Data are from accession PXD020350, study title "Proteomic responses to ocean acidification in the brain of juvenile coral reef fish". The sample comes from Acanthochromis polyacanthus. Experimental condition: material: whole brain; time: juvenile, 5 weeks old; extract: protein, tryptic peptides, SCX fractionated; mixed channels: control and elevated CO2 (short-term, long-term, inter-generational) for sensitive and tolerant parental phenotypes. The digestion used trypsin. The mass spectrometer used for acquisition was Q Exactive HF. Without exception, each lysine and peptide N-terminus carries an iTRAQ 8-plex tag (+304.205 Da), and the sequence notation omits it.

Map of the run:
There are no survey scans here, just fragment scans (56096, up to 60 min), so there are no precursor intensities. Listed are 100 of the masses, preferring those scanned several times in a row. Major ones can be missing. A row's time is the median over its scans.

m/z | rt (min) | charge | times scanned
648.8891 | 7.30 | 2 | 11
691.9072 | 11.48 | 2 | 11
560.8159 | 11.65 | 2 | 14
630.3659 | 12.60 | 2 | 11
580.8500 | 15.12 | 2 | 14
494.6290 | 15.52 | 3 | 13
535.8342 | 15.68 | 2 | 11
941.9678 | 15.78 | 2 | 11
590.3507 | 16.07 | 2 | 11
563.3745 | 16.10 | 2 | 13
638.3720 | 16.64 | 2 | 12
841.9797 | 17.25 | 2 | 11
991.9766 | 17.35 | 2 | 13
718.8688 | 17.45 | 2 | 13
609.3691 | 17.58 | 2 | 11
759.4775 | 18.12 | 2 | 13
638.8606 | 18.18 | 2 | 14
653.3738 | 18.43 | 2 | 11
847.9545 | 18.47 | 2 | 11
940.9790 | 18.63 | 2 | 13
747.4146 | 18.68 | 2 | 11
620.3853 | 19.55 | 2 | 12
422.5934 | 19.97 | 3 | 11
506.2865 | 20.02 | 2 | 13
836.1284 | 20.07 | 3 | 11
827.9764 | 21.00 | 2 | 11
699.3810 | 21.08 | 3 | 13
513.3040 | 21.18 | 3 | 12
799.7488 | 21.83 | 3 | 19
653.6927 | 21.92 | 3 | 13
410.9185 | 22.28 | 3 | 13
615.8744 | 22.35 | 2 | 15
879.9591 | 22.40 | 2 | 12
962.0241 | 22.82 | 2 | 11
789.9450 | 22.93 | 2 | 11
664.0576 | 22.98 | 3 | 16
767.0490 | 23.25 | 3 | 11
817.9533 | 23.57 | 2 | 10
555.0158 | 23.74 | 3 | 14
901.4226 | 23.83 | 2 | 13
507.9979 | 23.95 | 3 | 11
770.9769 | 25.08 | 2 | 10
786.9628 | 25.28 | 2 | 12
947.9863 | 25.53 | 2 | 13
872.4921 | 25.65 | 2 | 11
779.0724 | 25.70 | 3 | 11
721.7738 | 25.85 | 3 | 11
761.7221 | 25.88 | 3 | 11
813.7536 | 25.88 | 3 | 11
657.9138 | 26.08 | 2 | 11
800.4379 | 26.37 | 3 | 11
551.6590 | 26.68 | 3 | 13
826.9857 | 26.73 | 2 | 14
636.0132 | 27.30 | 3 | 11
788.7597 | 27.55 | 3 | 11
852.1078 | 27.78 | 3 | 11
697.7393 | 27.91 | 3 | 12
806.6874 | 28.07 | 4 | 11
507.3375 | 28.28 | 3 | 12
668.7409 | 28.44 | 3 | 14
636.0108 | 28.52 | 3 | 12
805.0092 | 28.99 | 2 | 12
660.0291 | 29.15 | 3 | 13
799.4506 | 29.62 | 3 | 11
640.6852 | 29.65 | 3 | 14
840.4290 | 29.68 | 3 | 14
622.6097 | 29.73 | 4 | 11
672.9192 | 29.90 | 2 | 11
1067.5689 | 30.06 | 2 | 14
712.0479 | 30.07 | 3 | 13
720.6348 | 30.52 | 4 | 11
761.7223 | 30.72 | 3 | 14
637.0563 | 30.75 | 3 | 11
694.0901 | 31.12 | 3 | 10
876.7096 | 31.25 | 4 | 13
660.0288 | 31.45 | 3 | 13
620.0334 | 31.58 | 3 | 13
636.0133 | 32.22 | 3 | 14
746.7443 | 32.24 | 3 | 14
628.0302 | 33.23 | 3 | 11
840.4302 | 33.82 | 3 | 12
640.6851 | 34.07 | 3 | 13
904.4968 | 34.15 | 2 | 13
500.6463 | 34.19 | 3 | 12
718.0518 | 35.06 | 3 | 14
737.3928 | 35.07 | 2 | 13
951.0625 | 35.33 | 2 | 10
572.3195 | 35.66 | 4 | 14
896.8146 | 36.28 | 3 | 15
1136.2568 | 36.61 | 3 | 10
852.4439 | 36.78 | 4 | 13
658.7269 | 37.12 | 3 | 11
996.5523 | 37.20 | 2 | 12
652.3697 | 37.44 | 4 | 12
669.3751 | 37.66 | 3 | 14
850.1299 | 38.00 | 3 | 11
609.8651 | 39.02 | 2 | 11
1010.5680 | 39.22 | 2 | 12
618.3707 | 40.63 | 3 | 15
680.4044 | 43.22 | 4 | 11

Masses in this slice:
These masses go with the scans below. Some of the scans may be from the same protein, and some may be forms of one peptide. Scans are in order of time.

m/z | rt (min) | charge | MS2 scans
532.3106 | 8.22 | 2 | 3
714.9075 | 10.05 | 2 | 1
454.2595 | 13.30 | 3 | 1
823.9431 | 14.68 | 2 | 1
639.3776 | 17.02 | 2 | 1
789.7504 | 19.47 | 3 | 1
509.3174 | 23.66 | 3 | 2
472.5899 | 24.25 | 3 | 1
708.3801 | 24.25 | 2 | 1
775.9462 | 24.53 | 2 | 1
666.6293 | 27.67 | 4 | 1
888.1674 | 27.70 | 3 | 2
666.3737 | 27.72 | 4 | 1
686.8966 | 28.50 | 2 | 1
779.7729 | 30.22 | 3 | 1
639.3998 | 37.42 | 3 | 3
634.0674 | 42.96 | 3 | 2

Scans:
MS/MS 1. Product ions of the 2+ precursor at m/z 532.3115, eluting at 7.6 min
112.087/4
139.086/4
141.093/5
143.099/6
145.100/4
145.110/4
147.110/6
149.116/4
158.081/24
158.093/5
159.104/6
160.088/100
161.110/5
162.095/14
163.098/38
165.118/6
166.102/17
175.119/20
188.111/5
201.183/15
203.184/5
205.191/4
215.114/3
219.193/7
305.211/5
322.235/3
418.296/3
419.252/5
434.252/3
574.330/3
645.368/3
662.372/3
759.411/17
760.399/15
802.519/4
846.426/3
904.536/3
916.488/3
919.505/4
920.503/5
Annotation: 175.119 y1 | 419.252 b1 | 305.211 cleaved tag | 158.093 y1-NH3 | 112.087 immonium R-NH3 | 645.368 y7 | 662.372 b4 | 215.114 y2-NH3 | 574.330 y6
Best candidate: NATAVAGR - fairly high
From: ATPase family AAA domain containing 3A (A0A3Q1EZD8)

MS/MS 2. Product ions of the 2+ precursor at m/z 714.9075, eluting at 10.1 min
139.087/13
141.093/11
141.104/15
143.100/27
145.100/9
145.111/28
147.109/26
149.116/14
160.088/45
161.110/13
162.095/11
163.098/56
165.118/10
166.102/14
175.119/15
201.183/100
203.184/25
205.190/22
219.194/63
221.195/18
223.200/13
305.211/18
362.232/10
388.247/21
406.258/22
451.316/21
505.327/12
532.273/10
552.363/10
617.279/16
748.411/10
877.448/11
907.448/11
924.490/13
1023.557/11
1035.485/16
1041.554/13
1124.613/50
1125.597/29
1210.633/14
Annotation: 406.258 b1 | 451.316 y1 | 305.211 cleaved tag | 924.490 y5 | 505.327 b2 | 877.448 b5 | 1023.557 y6 | 748.411 b4 | 552.363 y2
Best candidate: TVNEETK - fairly high
From: ATPase family AAA domain containing 3A (A0A3Q1EZD8)

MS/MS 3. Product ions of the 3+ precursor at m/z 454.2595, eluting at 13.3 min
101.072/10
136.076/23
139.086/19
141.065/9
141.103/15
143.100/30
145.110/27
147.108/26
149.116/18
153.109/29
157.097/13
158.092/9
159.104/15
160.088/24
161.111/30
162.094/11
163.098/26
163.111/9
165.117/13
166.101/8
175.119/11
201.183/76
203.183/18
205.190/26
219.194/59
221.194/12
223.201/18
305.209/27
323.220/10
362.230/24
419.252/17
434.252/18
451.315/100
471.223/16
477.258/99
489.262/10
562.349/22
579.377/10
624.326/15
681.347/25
Annotation: 451.315 y1 | 477.258 b2 | 305.209 cleaved tag | 681.347 b4 | 362.230 b1 | 562.349 y2-NH3 | 624.326 b3 | 101.072 immonium Q | 579.377 y2
Best candidate: GDFGTQK - high
From: Importin subunit alpha (A0A3Q1FQ18)

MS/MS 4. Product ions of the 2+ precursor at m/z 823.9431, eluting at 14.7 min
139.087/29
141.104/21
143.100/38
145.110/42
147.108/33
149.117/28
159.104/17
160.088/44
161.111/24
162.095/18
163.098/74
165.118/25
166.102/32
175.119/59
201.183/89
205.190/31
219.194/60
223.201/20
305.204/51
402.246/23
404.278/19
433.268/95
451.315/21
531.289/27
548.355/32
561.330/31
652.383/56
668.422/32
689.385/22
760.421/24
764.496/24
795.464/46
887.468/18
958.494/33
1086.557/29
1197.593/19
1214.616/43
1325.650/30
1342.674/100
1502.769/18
Annotation: 1342.674 b9-NH3 | 433.268 b1 | 175.119 y1 | 1214.616 y10 | 958.494 y8 | 561.330 b2 | 1086.557 y9 | 531.289 y4 | 760.421 b4 | 402.246 y3 | 689.385 b3 | 1197.593 y10-NH3 | 887.468 y7
Best candidate: QQQALNEENLR - high
From: ATPase family AAA domain containing 3A (A0A3Q1EZD8)

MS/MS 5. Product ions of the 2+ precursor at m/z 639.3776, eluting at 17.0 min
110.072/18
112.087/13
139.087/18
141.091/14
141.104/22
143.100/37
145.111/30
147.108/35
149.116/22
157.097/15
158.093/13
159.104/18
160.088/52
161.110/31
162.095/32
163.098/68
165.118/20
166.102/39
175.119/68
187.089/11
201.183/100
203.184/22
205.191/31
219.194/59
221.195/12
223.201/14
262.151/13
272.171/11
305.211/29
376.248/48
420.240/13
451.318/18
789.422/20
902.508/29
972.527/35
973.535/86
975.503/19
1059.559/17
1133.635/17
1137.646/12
Annotation: 175.119 y1 | 376.248 b1 | 902.508 y9 | 305.211 cleaved tag | 789.422 y8 | 112.087 immonium R-NH3 | 158.093 y1-NH3
Best candidate: ALSQGLATGR - fairly high
From: Glypican 2 (A0A3Q1EUB1)

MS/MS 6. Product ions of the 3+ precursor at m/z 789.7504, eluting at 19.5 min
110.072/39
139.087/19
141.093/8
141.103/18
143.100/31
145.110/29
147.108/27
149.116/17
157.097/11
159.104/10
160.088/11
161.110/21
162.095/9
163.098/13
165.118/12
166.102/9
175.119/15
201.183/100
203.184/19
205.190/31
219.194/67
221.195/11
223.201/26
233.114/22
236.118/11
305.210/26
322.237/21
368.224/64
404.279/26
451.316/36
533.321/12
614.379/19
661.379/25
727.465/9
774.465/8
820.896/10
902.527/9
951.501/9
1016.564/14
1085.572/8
Annotation: 110.072 immonium H | 451.316 y1 | 404.279 b1 | 305.210 cleaved tag | 661.379 b3 | 614.379 y2 | 1016.564 b6 | 533.321 b2 | 820.896 b11^2 | 902.527 b5 | 727.465 y3 | 1085.572 y6 | 774.465 b4
Best candidate: VEQLQNHENEDIYK - high
From: Importin subunit alpha (A0A3Q1FQ18)

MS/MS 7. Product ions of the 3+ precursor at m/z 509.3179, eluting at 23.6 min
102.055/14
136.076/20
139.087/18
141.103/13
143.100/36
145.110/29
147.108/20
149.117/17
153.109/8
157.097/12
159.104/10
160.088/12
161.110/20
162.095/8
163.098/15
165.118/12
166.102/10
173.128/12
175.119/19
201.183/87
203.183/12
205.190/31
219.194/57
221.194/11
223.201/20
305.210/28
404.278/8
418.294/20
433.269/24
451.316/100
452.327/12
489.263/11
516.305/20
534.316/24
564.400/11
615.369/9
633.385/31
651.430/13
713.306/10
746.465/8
Annotation: 451.316 y1 | 633.385 b3 | 305.210 cleaved tag | 433.269 b1 | 534.316 b2 | 516.305 b2-H2O | 102.055 immonium E | 651.430 y3 | 564.400 y2 | 615.369 b3-H2O | 746.465 b4
Best candidate: QTVLESIK - high
From: ATPase family AAA domain containing 3A (A0A3Q1EZD8)

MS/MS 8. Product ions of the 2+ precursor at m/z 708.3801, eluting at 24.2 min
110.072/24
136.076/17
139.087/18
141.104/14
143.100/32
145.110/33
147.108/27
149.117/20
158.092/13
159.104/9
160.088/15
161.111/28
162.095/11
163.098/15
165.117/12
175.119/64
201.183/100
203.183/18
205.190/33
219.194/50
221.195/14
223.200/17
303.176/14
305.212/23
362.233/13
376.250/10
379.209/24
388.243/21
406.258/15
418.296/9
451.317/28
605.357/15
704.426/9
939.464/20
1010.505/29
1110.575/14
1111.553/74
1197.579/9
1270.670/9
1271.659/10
Annotation: 175.119 y1 | 1010.505 y10 | 379.209 y3 | 305.212 cleaved tag | 939.464 y9 | 605.357 b4 | 406.258 b1 | 158.092 y1-NH3 | 704.426 b5
Best candidate: TAGAVFGEGFR - high
From: ATPase family AAA domain containing 3A (A0A3Q1EZD8)

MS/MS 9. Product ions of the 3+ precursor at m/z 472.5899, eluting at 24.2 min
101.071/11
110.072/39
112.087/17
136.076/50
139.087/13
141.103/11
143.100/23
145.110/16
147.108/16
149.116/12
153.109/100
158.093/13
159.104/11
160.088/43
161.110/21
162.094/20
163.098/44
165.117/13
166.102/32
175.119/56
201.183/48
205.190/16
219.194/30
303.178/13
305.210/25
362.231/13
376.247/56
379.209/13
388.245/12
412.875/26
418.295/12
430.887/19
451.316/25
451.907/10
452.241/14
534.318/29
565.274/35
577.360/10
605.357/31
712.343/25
The same neutral mass as scan 8, at another charge and at about the same time. The peaks in common include that scan's b4, y1 and y3.
Annotation: 175.119 y1 | 565.274 y5 | 605.357 b4 | 534.318 b3 | 305.210 cleaved tag | 712.343 y6 | 112.087 immonium R-NH3 | 379.209 y3 | 158.093 y1-NH3 | 577.360 a4
Best candidate: TAGAVFGEGFR - high
From: ATPase family AAA domain containing 3A (A0A3Q1EZD8)

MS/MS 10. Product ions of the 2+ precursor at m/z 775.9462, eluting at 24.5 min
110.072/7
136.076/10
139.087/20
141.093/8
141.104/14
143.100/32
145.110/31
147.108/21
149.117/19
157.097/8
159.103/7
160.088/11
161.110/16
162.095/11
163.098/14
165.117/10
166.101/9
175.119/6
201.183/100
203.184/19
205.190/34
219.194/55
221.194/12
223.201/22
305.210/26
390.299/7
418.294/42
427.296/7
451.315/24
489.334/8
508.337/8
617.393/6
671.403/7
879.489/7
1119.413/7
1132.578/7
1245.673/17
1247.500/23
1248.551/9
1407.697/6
Annotation: 418.294 b1 | 305.210 cleaved tag | 451.315 y1 | 136.076 immonium Y | 489.334 b2 | 508.337 y2 | 879.489 b5 | 671.403 y3 | 390.299 a1 | 1132.578 y7 | 617.393 b3
Best candidate: LAQFDYGK selected as M+1 - high
From: ATPase family AAA domain containing 3A (A0A3Q1EZD8)

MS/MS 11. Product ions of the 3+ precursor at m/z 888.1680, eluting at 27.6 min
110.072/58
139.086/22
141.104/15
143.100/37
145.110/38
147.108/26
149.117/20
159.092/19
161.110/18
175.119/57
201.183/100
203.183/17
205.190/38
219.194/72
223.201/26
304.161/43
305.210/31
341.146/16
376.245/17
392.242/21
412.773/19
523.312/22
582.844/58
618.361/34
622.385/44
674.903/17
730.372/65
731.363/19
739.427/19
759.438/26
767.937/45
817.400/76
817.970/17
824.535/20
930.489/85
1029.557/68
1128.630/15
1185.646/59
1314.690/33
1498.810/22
Annotation: 930.489 y8 | 817.400 y7 | 1029.557 y9 | 730.372 y6 | 1185.646 y11 | 582.844 b5^2 | 175.119 y1 | 767.937 b9^2 | 304.161 y2 | 618.361 b6^2 | 1314.690 y12 | 305.210 cleaved tag | 1498.810 y14 | 392.242 b1 | 412.773 b2^2 | 739.427 b8^2 | 674.903 b7^2 | 341.146 int(PQD) | 1128.630 y10
Best candidate: SKPQDALEGVVLSPSLEER - high
From: ATPase family AAA domain containing 3A (A0A3Q1EZD8)

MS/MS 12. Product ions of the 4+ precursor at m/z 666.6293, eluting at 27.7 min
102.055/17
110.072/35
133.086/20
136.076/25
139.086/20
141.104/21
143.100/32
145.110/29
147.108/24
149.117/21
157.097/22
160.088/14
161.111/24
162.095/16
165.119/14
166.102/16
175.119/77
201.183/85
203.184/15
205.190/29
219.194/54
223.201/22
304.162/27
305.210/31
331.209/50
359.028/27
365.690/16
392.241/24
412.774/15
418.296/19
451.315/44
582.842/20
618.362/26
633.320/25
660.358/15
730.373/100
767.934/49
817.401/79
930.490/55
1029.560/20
Annotation: 730.373 y6 | 817.401 y7 | 175.119 y1 | 930.490 y8 | 767.934 b9^2 | 305.210 cleaved tag | 304.162 y2 | 618.362 b6^2 | 633.320 y5 | 392.241 b1 | 157.097 int(GV) | 582.842 b5^2 | 1029.560 y9 | 102.055 immonium E | 365.690 y6^2 | 412.774 b2^2
Best candidate: SKPQDALEGVVLSPSLEER selected as M+1 - high
From: ATPase family AAA domain containing 3A (A0A3Q1EZD8)

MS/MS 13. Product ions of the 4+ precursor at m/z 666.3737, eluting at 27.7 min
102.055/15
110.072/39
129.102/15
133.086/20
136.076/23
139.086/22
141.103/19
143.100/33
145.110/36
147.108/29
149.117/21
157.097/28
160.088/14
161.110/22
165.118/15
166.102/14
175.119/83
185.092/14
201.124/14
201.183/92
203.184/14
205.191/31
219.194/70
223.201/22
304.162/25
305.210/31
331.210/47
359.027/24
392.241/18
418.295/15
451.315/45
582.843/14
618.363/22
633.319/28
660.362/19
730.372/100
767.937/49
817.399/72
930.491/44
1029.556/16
The same neutral mass as scan 11, in a different charge state and at about the same time. Shared peaks include scan 11's b6^2, b9^2, y1, y2, y6, y7, y8 and y9.
Annotation: 730.372 y6 | 175.119 y1 | 817.399 y7 | 767.937 b9^2 | 930.491 y8 | 305.210 cleaved tag | 633.319 y5 | 304.162 y2 | 618.363 b6^2 | 392.241 b1 | 1029.556 y9 | 102.055 immonium E | 582.843 b5^2
Best candidate: SKPQDALEGVVLSPSLEER - high
From: ATPase family AAA domain containing 3A (A0A3Q1EZD8)

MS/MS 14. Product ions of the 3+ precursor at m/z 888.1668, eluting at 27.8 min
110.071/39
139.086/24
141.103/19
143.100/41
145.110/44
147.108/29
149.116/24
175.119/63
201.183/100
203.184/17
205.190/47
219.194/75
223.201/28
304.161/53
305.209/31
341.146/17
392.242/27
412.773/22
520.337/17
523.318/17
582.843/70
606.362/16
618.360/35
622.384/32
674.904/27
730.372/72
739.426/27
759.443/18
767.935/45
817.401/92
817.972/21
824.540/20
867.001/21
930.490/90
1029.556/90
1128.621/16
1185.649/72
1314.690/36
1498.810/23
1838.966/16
Same precursor as scan 11 and at about the same time. Shared peaks include that scan's y6, y7, y8, y9, y10, y11, y12 and y14.
Annotation: 817.401 y7 | 1029.556 y9 | 930.490 y8 | 1185.649 y11 | 730.372 y6 | 582.843 b5^2 | 175.119 y1 | 304.161 y2 | 767.935 b9^2 | 1314.690 y12 | 618.360 b6^2 | 305.209 cleaved tag | 392.242 b1 | 739.426 b8^2 | 674.904 b7^2 | 1498.810 y14 | 412.773 b2^2 | 867.001 b11^2 | 824.540 b2 | 341.146 int(PQD) | 1838.966 y17 | 1128.621 y10
Best candidate: SKPQDALEGVVLSPSLEER - high
From: ATPase family AAA domain containing 3A (A0A3Q1EZD8)

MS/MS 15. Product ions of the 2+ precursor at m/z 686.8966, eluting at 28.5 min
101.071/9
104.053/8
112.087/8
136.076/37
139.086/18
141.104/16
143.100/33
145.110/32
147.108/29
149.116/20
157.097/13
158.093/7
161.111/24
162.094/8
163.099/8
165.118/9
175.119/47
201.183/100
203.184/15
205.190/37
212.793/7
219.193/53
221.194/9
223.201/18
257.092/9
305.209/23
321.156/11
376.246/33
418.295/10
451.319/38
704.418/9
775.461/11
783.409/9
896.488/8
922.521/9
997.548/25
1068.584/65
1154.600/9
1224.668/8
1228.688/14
Annotation: 175.119 y1 | 136.076 immonium Y | 376.246 b1 | 997.548 y8 | 305.209 cleaved tag | 775.461 b5 | 321.156 y2-NH3 | 922.521 b6 | 704.418 b4 | 783.409 y6 | 896.488 y7 | 112.087 immonium R-NH3 | 158.093 y1-NH3
Best candidate: ATLNAFLYR - high
From: ATPase family AAA domain containing 3A (A0A3Q1EZD8)

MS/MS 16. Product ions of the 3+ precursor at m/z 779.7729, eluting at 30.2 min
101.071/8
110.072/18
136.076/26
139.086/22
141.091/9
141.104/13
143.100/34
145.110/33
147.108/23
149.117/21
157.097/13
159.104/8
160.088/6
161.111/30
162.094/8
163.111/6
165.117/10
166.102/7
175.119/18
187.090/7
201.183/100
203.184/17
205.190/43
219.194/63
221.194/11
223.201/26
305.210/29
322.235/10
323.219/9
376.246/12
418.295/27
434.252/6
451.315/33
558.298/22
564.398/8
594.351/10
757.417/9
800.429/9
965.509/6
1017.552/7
Annotation: 305.210 cleaved tag | 418.295 b1 | 136.076 immonium Y | 558.298 y6 | 175.119 y1 | 800.429 y8
Best candidate: LYFDKYVLEPATGGR - fairly high
From: ATPase family AAA domain containing 3A (A0A3Q1EZD8)

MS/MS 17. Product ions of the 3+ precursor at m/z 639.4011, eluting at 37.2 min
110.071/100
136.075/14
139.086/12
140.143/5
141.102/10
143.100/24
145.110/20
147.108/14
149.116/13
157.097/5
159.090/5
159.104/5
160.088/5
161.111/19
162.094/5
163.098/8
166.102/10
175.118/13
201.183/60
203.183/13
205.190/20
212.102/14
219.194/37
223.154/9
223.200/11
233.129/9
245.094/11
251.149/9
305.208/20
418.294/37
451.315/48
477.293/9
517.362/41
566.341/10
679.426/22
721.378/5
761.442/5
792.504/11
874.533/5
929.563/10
Annotation: 110.071 immonium H | 451.315 y1 | 517.362 b2 | 418.294 b1 | 679.426 y3 | 305.208 cleaved tag | 792.504 y4 | 245.094 int(PM(ox)) | 929.563 y5 | 566.341 y2 | 251.149 int(IH) | 223.154 int(IH-CO) | 761.442 b4 | 874.533 b5
Best candidate: LVPM(ox)IIHLLDK - high
From: Importin subunit alpha (A0A3Q1FQ18)

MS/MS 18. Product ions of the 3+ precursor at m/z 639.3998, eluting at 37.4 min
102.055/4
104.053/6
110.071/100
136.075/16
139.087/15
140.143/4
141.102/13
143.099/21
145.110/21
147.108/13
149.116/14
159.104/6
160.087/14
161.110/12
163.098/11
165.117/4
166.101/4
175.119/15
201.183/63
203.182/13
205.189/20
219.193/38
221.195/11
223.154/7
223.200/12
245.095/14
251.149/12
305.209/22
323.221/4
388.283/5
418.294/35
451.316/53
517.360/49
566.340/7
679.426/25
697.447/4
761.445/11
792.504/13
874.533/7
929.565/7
Same precursor as scan 17 and at about the same time. The peaks in common include scan 17's b2, b4, b5, y1, y2, y3, y4 and y5.
Annotation: 110.071 immonium H | 451.316 y1 | 517.360 b2 | 418.294 b1 | 679.426 y3 | 305.209 cleaved tag | 245.095 int(PM(ox)) | 792.504 y4 | 251.149 int(IH) | 761.445 b4 | 874.533 b5 | 929.565 y5 | 566.340 y2 | 223.154 int(IH-CO) | 104.053 immonium M | 697.447 b4-CH4SO
Best candidate: LVPM(ox)IIHLLDK - high
From: Importin subunit alpha (A0A3Q1FQ18)

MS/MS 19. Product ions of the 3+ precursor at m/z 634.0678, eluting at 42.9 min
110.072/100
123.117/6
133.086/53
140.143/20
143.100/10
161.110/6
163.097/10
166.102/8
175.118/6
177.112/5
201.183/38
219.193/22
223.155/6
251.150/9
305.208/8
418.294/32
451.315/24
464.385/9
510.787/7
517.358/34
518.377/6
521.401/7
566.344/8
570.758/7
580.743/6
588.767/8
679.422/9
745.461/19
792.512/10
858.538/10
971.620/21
Relative to scan 18, this peptide measures about 16.00 Da lighter. The peaks in common include scan 18's b1, b2, y1, y2, y3 and y4. Shifted by that mass: scan 18's b4 to 745.461, b5 to 858.538.
Annotation: 110.072 immonium H | 517.358 b2 | 418.294 b1 | 451.315 y1 | 971.620 b6 | 745.461 b4 | 858.538 b5 | 792.512 y4 | 679.422 y3 | 251.150 int(IH) | 305.208 cleaved tag | 566.344 y2 | 223.155 int(IH-CO)
Best candidate: LVPMIIHLLDK - high
From: Importin subunit alpha (A0A3Q1FQ18)

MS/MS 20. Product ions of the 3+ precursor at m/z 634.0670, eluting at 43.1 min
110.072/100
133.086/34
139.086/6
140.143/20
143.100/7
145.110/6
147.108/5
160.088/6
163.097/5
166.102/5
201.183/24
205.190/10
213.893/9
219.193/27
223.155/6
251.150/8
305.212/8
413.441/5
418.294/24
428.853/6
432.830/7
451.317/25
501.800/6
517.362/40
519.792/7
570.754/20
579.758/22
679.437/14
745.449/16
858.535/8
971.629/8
Same precursor as scan 19 and at about the same time. Shared peaks include that scan's b1, b2, b4, b5, b6, y1 and y3.
Annotation: 110.072 immonium H | 517.362 b2 | 451.317 y1 | 418.294 b1 | 745.449 b4 | 679.437 y3 | 305.212 cleaved tag | 971.629 b6 | 858.535 b5 | 251.150 int(IH) | 223.155 int(IH-CO)
Best candidate: LVPMIIHLLDK - high
From: Importin subunit alpha (A0A3Q1FQ18)

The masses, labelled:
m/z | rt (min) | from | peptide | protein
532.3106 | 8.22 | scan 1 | NATAVAGR | ATPase family AAA domain containing 3A (A0A3Q1EZD8)
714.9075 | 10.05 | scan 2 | TVNEETK | ATPase family AAA domain containing 3A (A0A3Q1EZD8)
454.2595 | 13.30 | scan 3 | GDFGTQK | Importin subunit alpha (A0A3Q1FQ18)
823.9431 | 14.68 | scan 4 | QQQALNEENLR | ATPase family AAA domain containing 3A (A0A3Q1EZD8)
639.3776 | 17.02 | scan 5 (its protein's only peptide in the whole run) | ALSQGLATGR | Glypican 2 (A0A3Q1EUB1) (rests on one peptide)
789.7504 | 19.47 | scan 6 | VEQLQNHENEDIYK | Importin subunit alpha (A0A3Q1FQ18)
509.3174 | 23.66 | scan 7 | QTVLESIK | ATPase family AAA domain containing 3A (A0A3Q1EZD8)
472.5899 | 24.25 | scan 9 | TAGAVFGEGFR | ATPase family AAA domain containing 3A (A0A3Q1EZD8)
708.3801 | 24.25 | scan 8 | TAGAVFGEGFR | ATPase family AAA domain containing 3A (A0A3Q1EZD8)
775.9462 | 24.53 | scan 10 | LAQFDYGK selected as M+1 | ATPase family AAA domain containing 3A (A0A3Q1EZD8)
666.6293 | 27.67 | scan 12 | SKPQDALEGVVLSPSLEER selected as M+1 | ATPase family AAA domain containing 3A (A0A3Q1EZD8)
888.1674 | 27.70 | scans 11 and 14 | SKPQDALEGVVLSPSLEER | ATPase family AAA domain containing 3A (A0A3Q1EZD8)
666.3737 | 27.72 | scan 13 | SKPQDALEGVVLSPSLEER | ATPase family AAA domain containing 3A (A0A3Q1EZD8)
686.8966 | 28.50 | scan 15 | ATLNAFLYR | ATPase family AAA domain containing 3A (A0A3Q1EZD8)
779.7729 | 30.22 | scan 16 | LYFDKYVLEPATGGR | ATPase family AAA domain containing 3A (A0A3Q1EZD8)
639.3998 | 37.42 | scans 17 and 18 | LVPM(ox)IIHLLDK | Importin subunit alpha (A0A3Q1FQ18)
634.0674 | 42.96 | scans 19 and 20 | LVPMIIHLLDK | Importin subunit alpha (A0A3Q1FQ18)

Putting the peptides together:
- Scans 1, 2, 4, 7, 8, 9, 10, 11, 12, 13, 14, 15 and 16: 9 peptides of ATPase family AAA domain containing 3A (A0A3Q1EZD8). These scans cover residues 114-120, 143-153, 216-234, 262-269, 305-323, 427-435, 483-497 and 502-509 of its 691 residues.
- Scans 3, 6, 17, 18, 19 and 20: 3 peptides of Importin subunit alpha (A0A3Q1FQ18). These scans cover residues 369-386 and 462-475 of its 520 residues.